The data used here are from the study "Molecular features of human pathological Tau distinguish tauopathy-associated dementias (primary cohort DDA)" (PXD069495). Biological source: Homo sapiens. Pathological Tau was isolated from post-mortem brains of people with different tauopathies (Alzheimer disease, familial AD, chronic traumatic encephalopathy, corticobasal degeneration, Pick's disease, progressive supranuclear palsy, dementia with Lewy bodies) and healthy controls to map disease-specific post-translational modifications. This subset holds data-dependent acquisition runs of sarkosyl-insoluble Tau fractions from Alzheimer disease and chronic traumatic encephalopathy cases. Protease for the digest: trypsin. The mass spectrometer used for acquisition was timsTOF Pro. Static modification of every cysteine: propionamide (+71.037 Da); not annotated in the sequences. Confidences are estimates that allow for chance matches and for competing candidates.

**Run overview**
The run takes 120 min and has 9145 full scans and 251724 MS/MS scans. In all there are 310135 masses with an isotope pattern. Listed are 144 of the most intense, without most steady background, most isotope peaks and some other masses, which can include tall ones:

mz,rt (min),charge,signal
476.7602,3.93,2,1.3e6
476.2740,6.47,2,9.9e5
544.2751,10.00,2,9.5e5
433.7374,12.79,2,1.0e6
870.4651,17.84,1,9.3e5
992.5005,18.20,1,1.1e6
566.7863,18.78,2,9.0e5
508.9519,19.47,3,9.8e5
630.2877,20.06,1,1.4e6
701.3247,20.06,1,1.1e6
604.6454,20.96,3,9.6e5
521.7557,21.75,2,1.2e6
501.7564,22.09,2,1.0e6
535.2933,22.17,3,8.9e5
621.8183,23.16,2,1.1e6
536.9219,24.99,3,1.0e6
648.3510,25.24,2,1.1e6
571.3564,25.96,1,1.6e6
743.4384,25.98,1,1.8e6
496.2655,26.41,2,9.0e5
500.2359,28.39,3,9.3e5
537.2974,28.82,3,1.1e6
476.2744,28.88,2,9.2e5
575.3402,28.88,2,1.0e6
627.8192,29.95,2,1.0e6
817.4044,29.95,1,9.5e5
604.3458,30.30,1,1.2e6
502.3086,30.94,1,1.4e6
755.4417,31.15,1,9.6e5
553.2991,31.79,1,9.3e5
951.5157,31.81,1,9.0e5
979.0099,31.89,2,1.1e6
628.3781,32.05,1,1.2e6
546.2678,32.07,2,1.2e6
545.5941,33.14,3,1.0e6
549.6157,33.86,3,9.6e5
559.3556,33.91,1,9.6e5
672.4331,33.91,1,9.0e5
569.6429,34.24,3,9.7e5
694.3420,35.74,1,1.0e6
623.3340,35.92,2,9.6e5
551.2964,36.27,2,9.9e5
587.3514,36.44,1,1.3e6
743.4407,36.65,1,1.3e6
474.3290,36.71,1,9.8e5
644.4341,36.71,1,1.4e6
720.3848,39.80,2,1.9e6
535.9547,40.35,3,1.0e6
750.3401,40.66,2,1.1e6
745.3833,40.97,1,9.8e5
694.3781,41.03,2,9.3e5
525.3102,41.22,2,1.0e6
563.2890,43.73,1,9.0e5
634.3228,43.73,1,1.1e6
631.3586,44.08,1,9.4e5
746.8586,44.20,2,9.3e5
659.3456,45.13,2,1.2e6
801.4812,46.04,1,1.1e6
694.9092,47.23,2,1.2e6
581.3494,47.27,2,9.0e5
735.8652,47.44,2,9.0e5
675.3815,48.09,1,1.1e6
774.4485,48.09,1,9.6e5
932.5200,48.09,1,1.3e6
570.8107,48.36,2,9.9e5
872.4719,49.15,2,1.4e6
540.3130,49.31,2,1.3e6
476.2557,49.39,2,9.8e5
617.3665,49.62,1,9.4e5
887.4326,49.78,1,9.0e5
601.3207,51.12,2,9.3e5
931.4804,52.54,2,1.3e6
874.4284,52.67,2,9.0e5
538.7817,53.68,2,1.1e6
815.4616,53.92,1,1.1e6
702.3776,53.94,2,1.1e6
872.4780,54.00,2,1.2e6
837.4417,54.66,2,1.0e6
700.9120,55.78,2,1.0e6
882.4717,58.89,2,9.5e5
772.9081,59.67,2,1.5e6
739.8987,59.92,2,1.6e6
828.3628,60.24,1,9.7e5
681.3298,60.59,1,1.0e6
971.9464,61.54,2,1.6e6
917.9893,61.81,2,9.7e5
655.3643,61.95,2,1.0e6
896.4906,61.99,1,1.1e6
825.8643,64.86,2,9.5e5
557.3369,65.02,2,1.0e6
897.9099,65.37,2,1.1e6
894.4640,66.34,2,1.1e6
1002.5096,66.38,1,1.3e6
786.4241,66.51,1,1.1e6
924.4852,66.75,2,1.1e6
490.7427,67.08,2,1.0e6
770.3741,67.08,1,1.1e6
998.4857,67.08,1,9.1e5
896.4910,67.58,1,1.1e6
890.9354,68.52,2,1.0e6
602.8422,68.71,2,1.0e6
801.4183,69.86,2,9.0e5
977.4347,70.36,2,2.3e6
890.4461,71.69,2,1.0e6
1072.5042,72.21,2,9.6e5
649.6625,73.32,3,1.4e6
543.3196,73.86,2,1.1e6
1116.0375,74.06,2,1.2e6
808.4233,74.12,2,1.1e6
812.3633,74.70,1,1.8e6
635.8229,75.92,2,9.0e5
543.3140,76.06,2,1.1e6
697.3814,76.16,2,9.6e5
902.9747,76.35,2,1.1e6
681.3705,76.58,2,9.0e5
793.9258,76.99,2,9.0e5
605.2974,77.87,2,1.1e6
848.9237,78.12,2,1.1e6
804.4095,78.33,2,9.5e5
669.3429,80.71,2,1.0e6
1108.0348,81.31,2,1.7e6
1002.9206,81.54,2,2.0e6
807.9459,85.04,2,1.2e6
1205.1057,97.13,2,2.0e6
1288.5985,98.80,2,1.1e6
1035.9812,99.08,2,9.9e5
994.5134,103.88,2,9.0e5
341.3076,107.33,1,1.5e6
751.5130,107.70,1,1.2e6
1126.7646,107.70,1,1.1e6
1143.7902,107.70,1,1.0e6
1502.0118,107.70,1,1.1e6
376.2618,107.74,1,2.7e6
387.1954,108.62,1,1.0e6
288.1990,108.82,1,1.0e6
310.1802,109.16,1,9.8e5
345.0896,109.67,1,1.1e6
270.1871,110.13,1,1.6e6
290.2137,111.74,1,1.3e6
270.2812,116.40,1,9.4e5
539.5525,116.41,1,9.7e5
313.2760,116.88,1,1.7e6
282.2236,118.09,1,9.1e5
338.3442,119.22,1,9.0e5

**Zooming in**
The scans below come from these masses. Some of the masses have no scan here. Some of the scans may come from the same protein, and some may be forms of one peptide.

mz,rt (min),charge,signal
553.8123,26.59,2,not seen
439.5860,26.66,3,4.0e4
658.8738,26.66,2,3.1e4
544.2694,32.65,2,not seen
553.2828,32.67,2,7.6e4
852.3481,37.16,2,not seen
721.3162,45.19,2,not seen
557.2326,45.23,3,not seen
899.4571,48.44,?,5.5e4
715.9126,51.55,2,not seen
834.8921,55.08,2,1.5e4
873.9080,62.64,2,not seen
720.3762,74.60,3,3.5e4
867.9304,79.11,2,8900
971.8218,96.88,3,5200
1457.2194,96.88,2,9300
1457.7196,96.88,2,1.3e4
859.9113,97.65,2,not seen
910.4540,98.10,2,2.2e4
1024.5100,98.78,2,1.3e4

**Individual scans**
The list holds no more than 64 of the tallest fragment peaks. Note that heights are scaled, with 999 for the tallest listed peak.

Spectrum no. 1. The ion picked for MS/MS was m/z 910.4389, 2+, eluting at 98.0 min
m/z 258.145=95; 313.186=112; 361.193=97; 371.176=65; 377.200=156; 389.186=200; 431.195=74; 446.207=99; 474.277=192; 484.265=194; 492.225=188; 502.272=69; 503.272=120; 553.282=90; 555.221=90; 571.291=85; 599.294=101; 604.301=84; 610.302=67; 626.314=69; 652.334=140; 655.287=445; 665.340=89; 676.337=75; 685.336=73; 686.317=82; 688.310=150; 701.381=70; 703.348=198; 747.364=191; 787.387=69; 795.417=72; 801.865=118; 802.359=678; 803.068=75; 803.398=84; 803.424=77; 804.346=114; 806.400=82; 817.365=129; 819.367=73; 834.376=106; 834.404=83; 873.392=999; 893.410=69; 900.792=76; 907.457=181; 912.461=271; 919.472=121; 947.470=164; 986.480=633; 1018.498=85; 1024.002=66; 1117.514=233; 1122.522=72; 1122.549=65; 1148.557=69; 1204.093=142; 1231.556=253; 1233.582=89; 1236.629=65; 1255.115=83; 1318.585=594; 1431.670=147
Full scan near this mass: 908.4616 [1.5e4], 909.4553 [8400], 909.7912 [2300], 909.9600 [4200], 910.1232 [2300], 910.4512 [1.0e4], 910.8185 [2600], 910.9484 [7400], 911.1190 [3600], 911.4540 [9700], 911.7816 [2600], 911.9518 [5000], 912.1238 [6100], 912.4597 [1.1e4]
Ranking:
#1 TVGMLSNMIAFYDMAR 0.99
Protein: V-type proton ATPase catalytic subunit A (ATP6V1A, P38606)
Identified fragments: b_3 258.145, a_4 361.193, b_4-H2O 371.176, y_3 377.200, b_4 389.186, internal MLSN 446.207, a_5 474.277, b_5-H2O 484.265, y_4 492.225, b_5 502.272, b_6-H2O 571.291, y_5 655.287, b_7-H2O 685.336, b_7-NH3 686.317, b_7 703.348, y_14-NH3^2 801.865, y_6 802.359, b_8-NH3 817.365, b_8 834.376, y_7 873.392, a_9 919.472, b_9 947.470, y_8 986.480, b_10 1018.498, y_9 1117.514, b_11-NH3 1148.557, y_10 1231.556, y_11 1318.585, y_12 1431.670

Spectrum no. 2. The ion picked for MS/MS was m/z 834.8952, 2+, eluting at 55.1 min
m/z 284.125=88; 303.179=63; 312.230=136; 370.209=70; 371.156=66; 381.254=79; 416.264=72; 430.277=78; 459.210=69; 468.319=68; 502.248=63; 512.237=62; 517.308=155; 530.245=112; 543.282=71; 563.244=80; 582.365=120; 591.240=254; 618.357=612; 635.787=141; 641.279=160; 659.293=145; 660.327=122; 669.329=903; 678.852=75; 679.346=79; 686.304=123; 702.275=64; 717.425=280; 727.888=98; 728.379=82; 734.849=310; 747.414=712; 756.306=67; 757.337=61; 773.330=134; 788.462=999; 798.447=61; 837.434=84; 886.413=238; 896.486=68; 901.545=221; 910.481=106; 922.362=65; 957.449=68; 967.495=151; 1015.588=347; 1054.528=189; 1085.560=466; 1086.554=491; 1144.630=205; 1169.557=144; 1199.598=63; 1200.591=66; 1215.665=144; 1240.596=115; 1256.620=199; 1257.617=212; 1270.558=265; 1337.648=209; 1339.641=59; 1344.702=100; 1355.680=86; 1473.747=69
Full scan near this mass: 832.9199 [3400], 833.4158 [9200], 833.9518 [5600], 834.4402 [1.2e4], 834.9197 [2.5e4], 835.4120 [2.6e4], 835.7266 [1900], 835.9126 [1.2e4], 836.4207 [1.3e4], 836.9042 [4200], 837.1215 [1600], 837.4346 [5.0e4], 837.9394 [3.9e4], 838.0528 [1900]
Ranking:
#1 AEMPADSGYPAYLGAR 0.99
Protein: V-type proton ATPase catalytic subunit A (ATP6V1A, P38606)
Identified fragments: internal PAD 284.125, y_3 303.179, internal PADS 371.156, y_4 416.264, internal PADSGY 591.240, y_13-H2O^2 660.327, y_13^2 669.329, b_7 702.275, y_14^2 734.849, y_7 747.414, y_8 910.481, b_9 922.362, y_9 967.495, y_10 1054.528, y_11 1169.557, y_12 1240.596, y_13 1337.648

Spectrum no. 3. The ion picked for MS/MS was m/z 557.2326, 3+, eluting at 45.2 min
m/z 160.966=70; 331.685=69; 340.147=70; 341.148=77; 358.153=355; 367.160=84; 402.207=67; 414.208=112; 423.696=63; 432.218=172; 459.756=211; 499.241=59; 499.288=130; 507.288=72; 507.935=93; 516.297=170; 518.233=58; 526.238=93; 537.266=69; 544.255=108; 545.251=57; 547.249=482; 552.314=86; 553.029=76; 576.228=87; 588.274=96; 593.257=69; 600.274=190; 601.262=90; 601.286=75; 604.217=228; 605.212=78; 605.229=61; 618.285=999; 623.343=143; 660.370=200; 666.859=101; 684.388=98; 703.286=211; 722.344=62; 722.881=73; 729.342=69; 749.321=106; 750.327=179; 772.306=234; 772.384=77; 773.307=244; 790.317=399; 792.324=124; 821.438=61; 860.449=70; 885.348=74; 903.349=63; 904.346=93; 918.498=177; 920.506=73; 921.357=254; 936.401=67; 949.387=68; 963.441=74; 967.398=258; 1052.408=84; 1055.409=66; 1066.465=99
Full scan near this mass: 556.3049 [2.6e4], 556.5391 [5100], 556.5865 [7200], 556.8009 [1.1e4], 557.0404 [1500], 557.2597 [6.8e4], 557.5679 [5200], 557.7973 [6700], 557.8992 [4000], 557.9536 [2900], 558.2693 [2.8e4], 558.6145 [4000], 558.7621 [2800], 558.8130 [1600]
Ranking:
#1 DMGYHVSMMADST[-18.0106]SR 0.35
#2 DMGYHVSMMADSTS[-18.0106]R 0.25
#3 DMGYHVSMMADS[-18.0106]TSR 0.25
Protein: V-type proton ATPase catalytic subunit A (ATP6V1A, P38606)
Identified fragments (first sequence): internal GYH 358.153, y_4-H2O 414.208, y_4 432.218, y_5 547.249, y_11-H2O^2 593.257, y_6-H2O 600.274, y_6-NH3 601.262, b_5 604.217, y_6 618.285, b_6 703.286, y_7 749.321, b_7-H2O 772.306, b_7 790.317, b_8-H2O 903.349, b_8 921.357, y_9-H2O 949.387, y_9 967.398, b_9 1052.408, y_10 1066.465

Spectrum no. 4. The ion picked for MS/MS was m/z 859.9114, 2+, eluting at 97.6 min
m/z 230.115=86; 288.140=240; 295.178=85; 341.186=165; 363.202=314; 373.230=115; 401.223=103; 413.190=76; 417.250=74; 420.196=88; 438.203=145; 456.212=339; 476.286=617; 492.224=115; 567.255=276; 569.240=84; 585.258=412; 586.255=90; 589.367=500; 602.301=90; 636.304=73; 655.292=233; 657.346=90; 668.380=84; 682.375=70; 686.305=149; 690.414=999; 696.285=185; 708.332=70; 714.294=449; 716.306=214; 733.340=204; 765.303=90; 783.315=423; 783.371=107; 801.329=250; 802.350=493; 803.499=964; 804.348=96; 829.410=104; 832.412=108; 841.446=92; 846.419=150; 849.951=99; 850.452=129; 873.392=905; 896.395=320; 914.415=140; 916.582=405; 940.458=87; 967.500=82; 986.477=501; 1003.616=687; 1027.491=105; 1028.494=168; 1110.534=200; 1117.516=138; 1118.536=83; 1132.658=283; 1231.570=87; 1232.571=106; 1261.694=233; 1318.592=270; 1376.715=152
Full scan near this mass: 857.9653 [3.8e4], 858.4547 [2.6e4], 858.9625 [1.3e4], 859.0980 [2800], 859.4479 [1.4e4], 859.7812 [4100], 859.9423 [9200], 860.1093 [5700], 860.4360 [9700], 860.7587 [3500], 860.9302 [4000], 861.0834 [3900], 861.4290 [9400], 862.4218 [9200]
Compared with scan 1, the neutral mass is about 101.06 Da lighter. The peaks in common include that scan's y_4, y_5, y_6, y_7, y_8, y_9, y_10 and y_11. Shifted by that mass: scan 1's b_5 to 401.223 (b_4 here), b_7 to 602.301 (b_6 here), b_9 to 846.419 (b_8 here).
Ranking:
#1 VGMLSNMIAFYDMAR 0.99
Protein: V-type proton ATPase catalytic subunit A (ATP6V1A, P38606)
Identified fragments: b_3 288.140, a_4 373.230, b_4 401.223, y_4 492.224, b_6 602.301, y_5 655.292, b_7-NH3 716.306, b_7 733.340, y_6 802.350, b_8-NH3 829.410, b_8 846.419, y_7 873.392, y_8 986.477, y_9 1117.516, y_10 1231.570, y_10 isotope 1232.571, y_11 1318.592

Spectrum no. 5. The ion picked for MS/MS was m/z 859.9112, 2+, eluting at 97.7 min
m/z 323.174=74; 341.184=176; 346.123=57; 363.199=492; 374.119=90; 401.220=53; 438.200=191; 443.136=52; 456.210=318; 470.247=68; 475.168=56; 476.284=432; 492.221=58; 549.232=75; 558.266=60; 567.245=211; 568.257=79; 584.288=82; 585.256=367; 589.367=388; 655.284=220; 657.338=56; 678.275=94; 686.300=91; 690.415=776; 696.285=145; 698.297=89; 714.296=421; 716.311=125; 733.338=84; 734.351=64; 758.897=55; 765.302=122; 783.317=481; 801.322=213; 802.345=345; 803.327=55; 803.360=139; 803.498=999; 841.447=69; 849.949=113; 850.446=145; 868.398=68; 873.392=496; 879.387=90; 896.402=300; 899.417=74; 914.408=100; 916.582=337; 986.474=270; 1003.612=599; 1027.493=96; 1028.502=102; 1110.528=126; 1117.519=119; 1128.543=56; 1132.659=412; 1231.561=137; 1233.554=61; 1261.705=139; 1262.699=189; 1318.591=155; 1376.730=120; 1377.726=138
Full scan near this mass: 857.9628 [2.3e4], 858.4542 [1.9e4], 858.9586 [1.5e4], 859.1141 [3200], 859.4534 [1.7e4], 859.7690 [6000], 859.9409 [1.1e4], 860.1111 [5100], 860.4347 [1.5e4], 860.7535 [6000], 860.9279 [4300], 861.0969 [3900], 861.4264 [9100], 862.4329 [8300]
Same precursor as scan 4 and at about the same time. Recurring here: scan 4's y_4, y_5, y_6, y_7, y_8, y_9, y_10 and y_11.
Ranking:
#1 VGMLSNMIAFYDMAR 0.99
Protein: V-type proton ATPase catalytic subunit A (ATP6V1A, P38606)
Identified fragments: b_4 401.220, b_5-H2O 470.247, y_4 492.221, b_6-H2O 584.288, y_5 655.284, b_7-NH3 716.311, b_7 733.338, y_6 802.345, y_7 873.392, y_8 986.474, y_9 1117.519, y_10 1231.561, y_11 1318.591

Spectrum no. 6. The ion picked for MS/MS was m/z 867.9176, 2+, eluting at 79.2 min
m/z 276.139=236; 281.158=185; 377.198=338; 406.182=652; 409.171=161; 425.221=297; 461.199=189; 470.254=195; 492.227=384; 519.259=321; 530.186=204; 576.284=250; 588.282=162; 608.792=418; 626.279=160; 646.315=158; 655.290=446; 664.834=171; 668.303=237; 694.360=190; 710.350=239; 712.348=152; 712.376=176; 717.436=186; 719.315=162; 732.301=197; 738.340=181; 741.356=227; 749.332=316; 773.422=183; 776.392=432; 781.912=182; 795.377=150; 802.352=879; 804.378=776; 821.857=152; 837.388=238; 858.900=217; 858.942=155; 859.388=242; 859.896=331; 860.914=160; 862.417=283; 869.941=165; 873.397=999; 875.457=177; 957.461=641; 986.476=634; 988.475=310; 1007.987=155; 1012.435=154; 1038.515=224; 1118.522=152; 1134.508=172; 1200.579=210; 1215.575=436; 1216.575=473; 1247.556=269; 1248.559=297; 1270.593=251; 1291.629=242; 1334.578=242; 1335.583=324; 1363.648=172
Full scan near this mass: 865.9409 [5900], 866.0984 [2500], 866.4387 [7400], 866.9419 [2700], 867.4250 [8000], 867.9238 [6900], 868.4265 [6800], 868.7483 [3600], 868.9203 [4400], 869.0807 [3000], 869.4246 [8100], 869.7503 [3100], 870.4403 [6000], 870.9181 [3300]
Relative to scan 4, this peptide measures about 16.01 Da heavier. Recurring here: scan 4's y_4, y_5, y_6, y_7 and y_8. Shifted by that mass: that scan's b_8 to 862.417, y_10 to 1247.556, y_11 to 1334.578.
Ranking:
#1 VGMLSNM[+15.9949]IAFYDMAR 0.90
Protein: V-type proton ATPase catalytic subunit A (ATP6V1A, P38606)
Identified fragments: y_3 377.198, y_4 492.227, y_5 655.290, b_7-NH3 732.301, b_7 749.332, y_6 802.352, precursor-H2O^2 858.900, precursor-NH3^2 859.388, precursor-NH3^2 isotope 859.896, b_8 862.417, y_7 873.397, y_8 986.476, y_10 1247.556, y_10 isotope 1248.559, y_11-CH4SO 1270.593, y_11 1334.578, y_11 isotope 1335.583

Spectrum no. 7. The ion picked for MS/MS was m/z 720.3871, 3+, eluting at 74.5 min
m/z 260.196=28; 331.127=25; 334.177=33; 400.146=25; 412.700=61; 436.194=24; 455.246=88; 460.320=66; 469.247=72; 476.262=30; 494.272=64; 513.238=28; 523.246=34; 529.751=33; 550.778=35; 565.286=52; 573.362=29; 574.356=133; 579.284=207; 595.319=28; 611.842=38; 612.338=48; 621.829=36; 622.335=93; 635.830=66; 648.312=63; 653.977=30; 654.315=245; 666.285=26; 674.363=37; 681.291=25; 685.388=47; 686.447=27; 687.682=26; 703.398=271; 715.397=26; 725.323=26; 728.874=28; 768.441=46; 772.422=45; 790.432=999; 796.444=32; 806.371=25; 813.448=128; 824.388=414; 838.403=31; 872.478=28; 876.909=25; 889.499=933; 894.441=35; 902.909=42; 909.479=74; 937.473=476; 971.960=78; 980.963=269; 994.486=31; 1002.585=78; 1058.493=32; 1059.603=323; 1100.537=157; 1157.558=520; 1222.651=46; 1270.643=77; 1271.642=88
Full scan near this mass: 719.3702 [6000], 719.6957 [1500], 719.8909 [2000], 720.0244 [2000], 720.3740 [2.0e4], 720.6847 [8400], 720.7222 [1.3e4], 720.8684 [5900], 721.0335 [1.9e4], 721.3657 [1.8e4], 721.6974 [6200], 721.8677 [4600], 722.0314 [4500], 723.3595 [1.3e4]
Ranking:
#1 VGSHITGGDIYGIVSENSLIK 0.99
Protein: V-type proton ATPase catalytic subunit A (ATP6V1A, P38606)
Identified fragments: y_2 260.196, internal SEN 331.127, internal IYG 334.177, b_9^2 412.700, b_5-H2O 476.262, b_5 494.272, b_11^2 550.778, y_5 574.356, b_12^2 579.284, b_6 595.319, y_11^2 611.842, y_11^2 isotope 612.338, b_13^2 635.830, y_6-H2O 685.388, y_6 703.398, b_15^2 728.874, y_7-H2O 772.422, y_7 790.432, b_9-H2O 806.371, b_9 824.388, y_8-NH3 872.478, y_8 889.499, a_10 909.479, b_10 937.473, y_9 1002.585, y_10 1059.603, b_11 1100.537, b_12 1157.558, b_13 1270.643, b_13 isotope 1271.642

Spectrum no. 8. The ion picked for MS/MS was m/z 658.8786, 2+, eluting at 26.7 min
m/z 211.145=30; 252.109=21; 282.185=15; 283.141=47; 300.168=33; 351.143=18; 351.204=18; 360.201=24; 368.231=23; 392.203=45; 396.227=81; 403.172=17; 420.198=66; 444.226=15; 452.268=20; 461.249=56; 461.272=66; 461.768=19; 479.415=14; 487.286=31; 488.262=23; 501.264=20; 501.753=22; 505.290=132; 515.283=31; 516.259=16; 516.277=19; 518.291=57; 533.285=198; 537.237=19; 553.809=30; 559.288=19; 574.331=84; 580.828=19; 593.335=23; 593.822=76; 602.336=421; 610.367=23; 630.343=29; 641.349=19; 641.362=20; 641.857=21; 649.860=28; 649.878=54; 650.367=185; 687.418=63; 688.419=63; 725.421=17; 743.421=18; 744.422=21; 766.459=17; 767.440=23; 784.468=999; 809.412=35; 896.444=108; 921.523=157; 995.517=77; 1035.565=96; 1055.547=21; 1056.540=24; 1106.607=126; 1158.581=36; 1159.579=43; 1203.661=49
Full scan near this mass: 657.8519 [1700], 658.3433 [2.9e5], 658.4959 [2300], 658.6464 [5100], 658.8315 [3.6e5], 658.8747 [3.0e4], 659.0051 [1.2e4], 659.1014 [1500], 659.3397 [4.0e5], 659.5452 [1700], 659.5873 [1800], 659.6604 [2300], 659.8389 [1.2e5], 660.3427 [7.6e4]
Ranking:
#1 LPANHPLLTGQR 0.99
Protein: V-type proton ATPase catalytic subunit A (ATP6V1A, P38606)
Identified fragments: b_2 211.145, internal NH 252.109, b_3 282.185, internal PAN 283.141, y_3 360.201, a_4 368.231, b_4 396.227, internal PANH 420.198, y_4-NH3 444.226, y_8-H2O^2 452.268, y_4 461.249, y_8^2 461.272, a_5 505.290, b_5-NH3 516.259, y_9^2 518.291, b_5 533.285, y_10^2 553.809, y_5 574.331, y_11-H2O^2 593.335, y_11-NH3^2 593.822, y_11^2 602.336, b_6 630.343, precursor-H2O^2 649.878, precursor-NH3^2 650.367, y_6 687.418, b_7-H2O 725.421, b_7 743.421, y_7-H2O 766.459, y_7-NH3 767.440, y_7 784.468, y_8 921.523, y_9 1035.565, y_10 1106.607, y_11 1203.661

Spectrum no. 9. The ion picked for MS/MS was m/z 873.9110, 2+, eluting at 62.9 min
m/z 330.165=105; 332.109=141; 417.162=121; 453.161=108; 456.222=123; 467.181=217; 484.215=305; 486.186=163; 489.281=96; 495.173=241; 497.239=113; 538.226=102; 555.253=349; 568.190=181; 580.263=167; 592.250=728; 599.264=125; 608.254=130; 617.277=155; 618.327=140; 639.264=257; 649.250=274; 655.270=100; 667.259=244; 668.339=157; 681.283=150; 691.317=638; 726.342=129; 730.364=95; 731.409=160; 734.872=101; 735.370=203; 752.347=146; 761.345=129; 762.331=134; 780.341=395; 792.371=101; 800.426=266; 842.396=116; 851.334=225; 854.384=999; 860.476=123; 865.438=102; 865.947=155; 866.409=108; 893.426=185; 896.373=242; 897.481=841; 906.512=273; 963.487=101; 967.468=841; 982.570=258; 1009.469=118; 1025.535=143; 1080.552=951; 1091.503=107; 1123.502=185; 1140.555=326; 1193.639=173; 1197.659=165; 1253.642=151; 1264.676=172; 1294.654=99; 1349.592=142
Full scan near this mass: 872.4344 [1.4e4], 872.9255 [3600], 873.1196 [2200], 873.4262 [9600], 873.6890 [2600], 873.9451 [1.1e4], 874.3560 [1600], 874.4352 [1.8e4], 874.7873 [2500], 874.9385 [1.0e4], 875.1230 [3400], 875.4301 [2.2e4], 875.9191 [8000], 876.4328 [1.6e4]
Ranking:
#1 YSN[+0.9840]SDVIIYVGCGER 0.95
Protein: V-type proton ATPase catalytic subunit A (ATP6V1A, P38606)
Identified fragments: internal N[+0.9840]SDV 417.162, b_4 453.161, b_5 568.190, y_5 592.250, a_6 639.264, b_6-H2O 649.250, b_6 667.259, y_6 691.317, a_7 752.347, b_7-H2O 762.331, b_7 780.341, y_14^2 792.371, y_7 854.384, b_8 893.426, y_8 967.468, y_9 1080.552, y_11 1294.654

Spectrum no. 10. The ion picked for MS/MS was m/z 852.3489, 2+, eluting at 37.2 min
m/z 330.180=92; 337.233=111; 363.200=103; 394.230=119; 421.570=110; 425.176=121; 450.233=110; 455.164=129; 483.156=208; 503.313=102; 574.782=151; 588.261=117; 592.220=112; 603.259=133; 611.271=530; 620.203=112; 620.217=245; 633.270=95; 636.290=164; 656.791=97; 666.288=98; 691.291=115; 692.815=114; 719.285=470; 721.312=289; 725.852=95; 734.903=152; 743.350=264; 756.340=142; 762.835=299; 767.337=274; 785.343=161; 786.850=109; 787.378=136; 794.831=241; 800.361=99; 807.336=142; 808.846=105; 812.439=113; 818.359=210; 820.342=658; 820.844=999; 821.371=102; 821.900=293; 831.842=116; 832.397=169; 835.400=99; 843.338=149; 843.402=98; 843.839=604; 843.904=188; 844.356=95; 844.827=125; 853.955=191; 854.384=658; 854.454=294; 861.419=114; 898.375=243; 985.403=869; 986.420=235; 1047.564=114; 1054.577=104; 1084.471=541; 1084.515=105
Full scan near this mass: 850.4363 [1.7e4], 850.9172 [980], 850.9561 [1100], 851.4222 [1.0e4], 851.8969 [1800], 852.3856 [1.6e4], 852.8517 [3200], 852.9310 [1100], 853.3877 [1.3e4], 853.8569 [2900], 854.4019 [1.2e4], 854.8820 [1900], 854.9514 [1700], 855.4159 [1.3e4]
Ranking:
#1 DM[+15.9949]GYHVSMMADSTSR 0.99
Protein: V-type proton ATPase catalytic subunit A (ATP6V1A, P38606)
Identified fragments: y_3 363.200, y_4 450.233, a_4 455.164, b_4 483.156, a_5 592.220, y_11^2 611.271, b_5 620.217, y_6 636.290, a_6 691.291, y_12^2 692.815, b_6 719.285, y_13^2 721.312, y_14-CH4SO^2 762.835, y_7 767.337, y_14^2 794.831, precursor-CH4SO^2 820.342, precursor-CH4SO^2 isotope 820.844, precursor-H2O^2 843.338, precursor-NH3^2 843.839, y_8 898.375, y_9 985.403, y_10 1084.471

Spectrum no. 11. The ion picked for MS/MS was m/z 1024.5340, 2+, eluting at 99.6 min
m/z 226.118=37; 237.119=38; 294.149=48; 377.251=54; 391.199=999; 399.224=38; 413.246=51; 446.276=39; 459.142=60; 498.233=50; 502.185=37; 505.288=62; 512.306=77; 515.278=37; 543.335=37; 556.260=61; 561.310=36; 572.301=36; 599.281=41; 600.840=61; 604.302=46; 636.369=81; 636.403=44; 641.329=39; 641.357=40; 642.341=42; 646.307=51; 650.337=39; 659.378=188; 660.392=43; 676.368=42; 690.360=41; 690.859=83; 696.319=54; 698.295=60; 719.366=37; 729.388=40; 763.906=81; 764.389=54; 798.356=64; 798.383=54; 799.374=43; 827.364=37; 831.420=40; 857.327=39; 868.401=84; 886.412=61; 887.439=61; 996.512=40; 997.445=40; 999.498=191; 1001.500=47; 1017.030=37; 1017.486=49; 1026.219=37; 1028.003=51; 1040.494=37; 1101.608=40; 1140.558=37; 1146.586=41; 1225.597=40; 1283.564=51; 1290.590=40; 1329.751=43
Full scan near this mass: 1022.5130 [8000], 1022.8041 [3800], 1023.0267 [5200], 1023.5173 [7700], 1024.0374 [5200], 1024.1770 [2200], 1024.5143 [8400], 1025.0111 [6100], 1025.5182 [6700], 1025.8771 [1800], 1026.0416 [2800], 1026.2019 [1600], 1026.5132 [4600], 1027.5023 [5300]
Ranking:
#1 VLDALFPCVQGGTTAIPGAF 0.90
Protein: V-type proton ATPase catalytic subunit A (ATP6V1A, P38606)
Identified fragments: internal PGA 226.118, y_3 294.149, y_4 391.199, b_4 399.224, b_5 512.306, b_6 659.378, y_7 676.368, y_11-H2O 1001.500

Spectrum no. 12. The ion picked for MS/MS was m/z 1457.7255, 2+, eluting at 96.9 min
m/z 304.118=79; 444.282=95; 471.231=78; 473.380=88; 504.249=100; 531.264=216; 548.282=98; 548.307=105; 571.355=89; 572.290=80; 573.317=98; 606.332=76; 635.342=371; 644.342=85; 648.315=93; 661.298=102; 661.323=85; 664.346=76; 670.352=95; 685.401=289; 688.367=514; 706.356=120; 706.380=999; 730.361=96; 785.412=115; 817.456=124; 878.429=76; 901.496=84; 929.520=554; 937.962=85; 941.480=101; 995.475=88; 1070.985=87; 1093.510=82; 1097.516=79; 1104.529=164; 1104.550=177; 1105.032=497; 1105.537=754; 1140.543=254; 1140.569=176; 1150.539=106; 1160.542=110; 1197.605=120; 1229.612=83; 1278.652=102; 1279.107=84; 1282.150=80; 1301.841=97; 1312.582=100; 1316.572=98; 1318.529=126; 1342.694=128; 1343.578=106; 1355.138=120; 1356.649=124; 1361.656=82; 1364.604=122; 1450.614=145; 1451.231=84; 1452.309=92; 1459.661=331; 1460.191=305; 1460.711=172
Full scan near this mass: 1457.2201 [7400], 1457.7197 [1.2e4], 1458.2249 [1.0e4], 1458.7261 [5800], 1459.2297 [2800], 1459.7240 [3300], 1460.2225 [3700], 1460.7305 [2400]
Ranking: no confident match

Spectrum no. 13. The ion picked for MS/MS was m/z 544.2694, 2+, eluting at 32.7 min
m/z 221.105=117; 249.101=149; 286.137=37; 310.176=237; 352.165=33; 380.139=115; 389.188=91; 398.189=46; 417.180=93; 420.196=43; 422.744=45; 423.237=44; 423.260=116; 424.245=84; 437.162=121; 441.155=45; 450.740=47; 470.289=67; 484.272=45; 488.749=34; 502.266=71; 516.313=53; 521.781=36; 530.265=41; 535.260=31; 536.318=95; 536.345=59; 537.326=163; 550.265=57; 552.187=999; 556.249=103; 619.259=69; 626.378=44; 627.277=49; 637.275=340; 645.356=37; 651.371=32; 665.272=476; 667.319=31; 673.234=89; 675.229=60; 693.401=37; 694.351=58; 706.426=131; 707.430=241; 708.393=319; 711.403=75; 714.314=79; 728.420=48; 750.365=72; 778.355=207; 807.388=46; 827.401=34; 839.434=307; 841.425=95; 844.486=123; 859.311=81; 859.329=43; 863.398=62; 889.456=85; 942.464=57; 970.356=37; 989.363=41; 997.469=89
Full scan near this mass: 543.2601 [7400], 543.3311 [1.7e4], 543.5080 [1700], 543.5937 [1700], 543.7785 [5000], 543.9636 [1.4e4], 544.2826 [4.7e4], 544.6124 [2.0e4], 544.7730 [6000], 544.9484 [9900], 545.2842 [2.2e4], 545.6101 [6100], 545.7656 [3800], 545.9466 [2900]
Ranking:
#1 [-18.0106]-EHMGDILYK 0.90
Protein: V-type proton ATPase catalytic subunit A (ATP6V1A, P38606)
Identified fragments: a_2 221.105, b_2 249.101, internal GDI 286.137, y_2 310.176, b_3 380.139, internal MGDI 417.180, y_3 423.260, b_4 437.162, internal HMGD 441.155, y_8^2 488.749, precursor-H2O^2 535.260, y_4 536.345, b_5 552.187, a_6 637.275, y_5 651.371, b_6 665.272, y_6 708.393, a_7 750.365, b_7 778.355, y_7 839.434

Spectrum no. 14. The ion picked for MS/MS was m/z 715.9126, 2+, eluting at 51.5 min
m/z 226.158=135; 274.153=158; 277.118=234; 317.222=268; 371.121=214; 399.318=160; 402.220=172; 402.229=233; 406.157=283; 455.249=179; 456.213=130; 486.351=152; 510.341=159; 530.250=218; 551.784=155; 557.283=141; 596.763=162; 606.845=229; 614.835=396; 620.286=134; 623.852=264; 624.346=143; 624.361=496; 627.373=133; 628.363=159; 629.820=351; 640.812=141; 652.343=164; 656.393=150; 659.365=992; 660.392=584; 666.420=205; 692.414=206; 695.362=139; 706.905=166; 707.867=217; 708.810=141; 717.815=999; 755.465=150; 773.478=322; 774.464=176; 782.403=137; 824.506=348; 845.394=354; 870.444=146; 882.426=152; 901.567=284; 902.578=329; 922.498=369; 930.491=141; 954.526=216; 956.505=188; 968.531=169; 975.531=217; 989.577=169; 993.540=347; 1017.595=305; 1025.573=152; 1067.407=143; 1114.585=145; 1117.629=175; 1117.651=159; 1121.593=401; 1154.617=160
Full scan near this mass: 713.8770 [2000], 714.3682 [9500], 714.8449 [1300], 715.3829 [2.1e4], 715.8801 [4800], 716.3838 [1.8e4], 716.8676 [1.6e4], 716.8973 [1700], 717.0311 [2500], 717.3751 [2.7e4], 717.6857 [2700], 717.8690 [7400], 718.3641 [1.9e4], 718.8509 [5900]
Ranking:
#1 LAETDKITLEVAK 0.99
Protein: V-type proton ATPase catalytic subunit A (ATP6V1A, P38606)
Identified fragments: y_3 317.222, b_5 530.250, y_11-H2O^2 614.835, y_11^2 623.852, y_12^2 659.365, y_6 660.392, precursor-H2O^2 706.905, y_7-H2O 755.465, y_7 773.478, y_8 901.567, b_9-NH3 968.531, b_10 1114.585, y_10 1117.651

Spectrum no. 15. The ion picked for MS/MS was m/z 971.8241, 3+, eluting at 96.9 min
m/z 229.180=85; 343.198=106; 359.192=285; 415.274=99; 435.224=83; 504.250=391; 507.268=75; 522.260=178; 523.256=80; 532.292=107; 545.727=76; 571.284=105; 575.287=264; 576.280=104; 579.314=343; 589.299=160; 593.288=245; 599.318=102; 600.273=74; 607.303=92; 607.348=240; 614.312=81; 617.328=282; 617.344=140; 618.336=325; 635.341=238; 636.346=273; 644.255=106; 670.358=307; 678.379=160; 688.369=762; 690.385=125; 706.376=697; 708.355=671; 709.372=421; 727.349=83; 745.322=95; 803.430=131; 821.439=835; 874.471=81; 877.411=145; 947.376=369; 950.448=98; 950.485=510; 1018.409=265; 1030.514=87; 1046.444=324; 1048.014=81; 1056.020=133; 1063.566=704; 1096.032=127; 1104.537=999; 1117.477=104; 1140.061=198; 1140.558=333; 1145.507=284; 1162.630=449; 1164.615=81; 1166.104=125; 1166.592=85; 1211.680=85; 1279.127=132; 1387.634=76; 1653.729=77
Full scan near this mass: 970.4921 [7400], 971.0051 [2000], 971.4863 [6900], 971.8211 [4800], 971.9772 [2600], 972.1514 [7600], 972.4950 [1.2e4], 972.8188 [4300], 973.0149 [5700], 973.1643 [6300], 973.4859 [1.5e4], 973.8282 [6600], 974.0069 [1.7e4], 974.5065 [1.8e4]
Ranking:
#1 GTVTYIAPPGNYDTSDVVLELEFEGVK 0.90
Protein: V-type proton ATPase catalytic subunit A (ATP6V1A, P38606)
Identified fragments: b_4 359.192, b_5-H2O 504.250, b_5 522.260, y_9^2 532.292, y_5 579.314, a_6 607.348, b_6-H2O 617.328, b_6 635.341, a_7 678.379, b_7-H2O 688.369, b_7 706.376, y_6 708.355, b_8 803.430, y_7 821.439, y_8 950.485, y_19^2 1056.020, y_9 1063.566, y_20-NH3^2 1096.032, y_20^2 1104.537, y_21^2 1140.061, y_21^2 isotope 1140.558, y_10 1162.630

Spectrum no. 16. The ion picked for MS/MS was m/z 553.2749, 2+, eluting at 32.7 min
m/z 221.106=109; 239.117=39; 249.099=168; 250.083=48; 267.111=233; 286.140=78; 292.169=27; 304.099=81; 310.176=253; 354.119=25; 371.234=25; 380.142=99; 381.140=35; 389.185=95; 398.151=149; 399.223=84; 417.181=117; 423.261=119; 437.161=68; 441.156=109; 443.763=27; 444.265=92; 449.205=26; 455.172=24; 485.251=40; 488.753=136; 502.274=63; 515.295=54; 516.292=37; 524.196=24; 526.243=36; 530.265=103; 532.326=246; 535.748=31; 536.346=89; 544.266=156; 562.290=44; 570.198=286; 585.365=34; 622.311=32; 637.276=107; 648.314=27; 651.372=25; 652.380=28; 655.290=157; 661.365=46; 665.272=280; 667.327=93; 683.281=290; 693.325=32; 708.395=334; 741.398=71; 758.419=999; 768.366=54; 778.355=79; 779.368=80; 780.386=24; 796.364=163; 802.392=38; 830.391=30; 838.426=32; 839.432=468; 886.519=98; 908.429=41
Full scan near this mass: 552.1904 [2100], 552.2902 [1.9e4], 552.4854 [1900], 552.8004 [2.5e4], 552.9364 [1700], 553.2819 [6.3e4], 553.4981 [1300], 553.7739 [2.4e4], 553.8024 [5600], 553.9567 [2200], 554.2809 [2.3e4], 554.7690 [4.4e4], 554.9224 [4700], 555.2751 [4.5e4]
Against scan 13, the neutral mass is about 18.01 Da heavier. Shared peaks include scan 13's y_2, y_3, y_4, y_5, y_6, y_7 and y_8^2. Moved by the same mass: that scan's b_2 to 267.111, b_3 to 398.151, b_4 to 455.172, b_5 to 570.198, b_6 to 683.281.
Ranking:
#1 EHMGDILYK 0.99
Protein: V-type proton ATPase catalytic subunit A (ATP6V1A, P38606)
Identified fragments: a_2 239.117, b_2-H2O 249.099, b_2 267.111, internal GDI 286.140, internal MGD 304.099, y_2 310.176, b_3-H2O 380.142, b_3 398.151, internal GDIL 399.223, internal MGDI 417.181, y_3 423.261, b_4-H2O 437.161, internal HMGD 441.156, b_4 455.172, y_8^2 488.753, y_4 536.346, precursor-H2O^2 544.266, b_5 570.198, y_5 651.372, a_6 655.290, b_6-H2O 665.272, b_6 683.281, y_6 708.395, b_7-H2O 778.355, b_7 796.364, y_7 839.432

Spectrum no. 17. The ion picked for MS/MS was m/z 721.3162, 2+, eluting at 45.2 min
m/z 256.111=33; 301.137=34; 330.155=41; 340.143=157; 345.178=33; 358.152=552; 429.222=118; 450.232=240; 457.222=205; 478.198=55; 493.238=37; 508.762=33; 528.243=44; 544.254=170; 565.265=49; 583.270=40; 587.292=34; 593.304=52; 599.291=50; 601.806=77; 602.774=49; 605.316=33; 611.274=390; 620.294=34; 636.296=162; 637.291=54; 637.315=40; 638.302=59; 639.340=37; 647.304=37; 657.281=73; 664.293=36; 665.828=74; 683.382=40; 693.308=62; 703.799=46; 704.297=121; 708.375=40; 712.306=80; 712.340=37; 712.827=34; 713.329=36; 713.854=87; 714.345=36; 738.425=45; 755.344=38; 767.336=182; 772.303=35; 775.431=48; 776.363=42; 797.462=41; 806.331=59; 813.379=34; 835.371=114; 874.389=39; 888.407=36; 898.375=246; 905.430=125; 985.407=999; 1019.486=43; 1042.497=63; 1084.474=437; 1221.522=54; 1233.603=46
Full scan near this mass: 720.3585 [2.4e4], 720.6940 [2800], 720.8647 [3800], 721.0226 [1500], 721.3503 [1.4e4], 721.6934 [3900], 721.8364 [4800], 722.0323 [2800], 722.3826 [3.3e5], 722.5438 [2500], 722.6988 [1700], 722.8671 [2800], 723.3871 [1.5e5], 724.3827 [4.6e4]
Against scan 10, the neutral mass is about 262.07 Da lighter. Recurring here: that scan's y_4, y_6, y_7, y_8, y_9, y_10 and y_11^2. Shifted by that mass: scan 10's b_5 to 358.152 (b_3 here), b_6 to 457.222 (b_4 here).
Ranking:
#1 GYHVSMMADSTSR 0.99
Protein: V-type proton ATPase catalytic subunit A (ATP6V1A, P38606)
Identified fragments: a_3 330.155, b_3-H2O 340.143, b_3 358.152, a_4 429.222, y_4 450.232, b_4 457.222, b_5 544.254, y_5 565.265, y_11^2 611.274, y_6 636.296, b_6-H2O 657.281, precursor-H2O^2 712.306, y_7 767.336, b_7 806.331, y_8 898.375, y_9 985.407, y_10 1084.474, y_11 1221.522

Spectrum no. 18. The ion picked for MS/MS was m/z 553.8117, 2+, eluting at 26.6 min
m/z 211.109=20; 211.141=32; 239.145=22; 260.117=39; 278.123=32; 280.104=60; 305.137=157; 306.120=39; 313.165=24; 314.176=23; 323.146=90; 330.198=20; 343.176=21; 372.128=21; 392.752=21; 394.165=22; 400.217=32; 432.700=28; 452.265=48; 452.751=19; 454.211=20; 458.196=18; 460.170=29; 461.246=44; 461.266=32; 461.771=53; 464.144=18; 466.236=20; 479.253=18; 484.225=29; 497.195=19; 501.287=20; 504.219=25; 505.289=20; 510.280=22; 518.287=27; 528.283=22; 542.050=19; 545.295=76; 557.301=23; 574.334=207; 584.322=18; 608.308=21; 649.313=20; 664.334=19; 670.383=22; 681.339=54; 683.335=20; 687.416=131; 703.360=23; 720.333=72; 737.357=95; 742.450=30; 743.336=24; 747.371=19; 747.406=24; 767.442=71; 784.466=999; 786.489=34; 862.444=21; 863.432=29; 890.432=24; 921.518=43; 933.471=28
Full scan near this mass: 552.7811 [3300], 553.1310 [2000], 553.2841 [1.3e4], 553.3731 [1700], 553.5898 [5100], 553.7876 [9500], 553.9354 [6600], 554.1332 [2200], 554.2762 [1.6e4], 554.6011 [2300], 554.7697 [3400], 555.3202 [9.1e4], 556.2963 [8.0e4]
Against scan 8, the neutral mass is about 210.13 Da lighter. Recurring here: scan 8's y_4, y_5, y_6, y_7, y_8, y_8^2 and y_9^2. Shifted by that mass: that scan's b_5 to 323.146 (b_3 here).
Ranking:
#1 ANHPLLTGQR 0.99
Protein: V-type proton ATPase catalytic subunit A (ATP6V1A, P38606)
Identified fragments: b_3-H2O 305.137, b_3-NH3 306.120, b_3 323.146, y_3-NH3 343.176, internal LTGQ 400.217, y_8-H2O^2 452.265, y_8-NH3^2 452.751, y_4 461.246, y_8^2 461.266, y_9^2 518.287, precursor-NH3^2 545.295, y_5-NH3 557.301, y_5 574.334, y_6-NH3 670.383, y_6 687.416, b_7 747.406, y_7-NH3 767.442, y_7 784.466, y_8 921.518

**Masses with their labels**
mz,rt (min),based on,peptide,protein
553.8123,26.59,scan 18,ANHPLLTGQR,ATP6V1A
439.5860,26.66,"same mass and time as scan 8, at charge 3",LPANHPLLTGQR,ATP6V1A
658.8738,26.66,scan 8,LPANHPLLTGQR,ATP6V1A
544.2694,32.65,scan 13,[-18.0106]-EHMGDILYK,ATP6V1A
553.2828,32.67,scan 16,EHMGDILYK,ATP6V1A
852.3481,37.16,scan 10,DM[+15.9949]GYHVSMMADSTSR,ATP6V1A
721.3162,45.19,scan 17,GYHVSMMADSTSR,ATP6V1A
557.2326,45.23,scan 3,DMGYHVSMMADST[-18.0106]SR (site uncertain),ATP6V1A
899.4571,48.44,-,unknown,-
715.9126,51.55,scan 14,LAETDKITLEVAK,ATP6V1A
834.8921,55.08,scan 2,AEMPADSGYPAYLGAR,ATP6V1A
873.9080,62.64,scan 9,YSN[+0.9840]SDVIIYVGCGER,ATP6V1A
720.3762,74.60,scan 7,VGSHITGGDIYGIVSENSLIK,ATP6V1A
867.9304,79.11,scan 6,VGMLSNM[+15.9949]IAFYDMAR,ATP6V1A
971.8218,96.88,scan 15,GTVTYIAPPGNYDTSDVVLELEFEGVK,ATP6V1A
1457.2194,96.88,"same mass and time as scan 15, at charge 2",GTVTYIAPPGNYDTSDVVLELEFEGVK,ATP6V1A
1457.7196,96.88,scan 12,unknown,-
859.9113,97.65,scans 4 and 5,VGMLSNMIAFYDMAR,ATP6V1A
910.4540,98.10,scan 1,TVGMLSNMIAFYDMAR,ATP6V1A
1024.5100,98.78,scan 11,VLDALFPCVQGGTTAIPGAF,ATP6V1A

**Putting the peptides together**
- Scans 1, 2, 3, 4, 5, 6, 7, 8, 9, 10, 11, 13, 14, 15, 16, 17 and 18: 13 peptides of V-type proton ATPase catalytic subunit A (ATP6V1A, P38606). These scans cover residues 143-163, 174-200, 221-252, 266-280, 339-353, 366-381, 501-513, 537-552 and 572-580 of its 617 residues.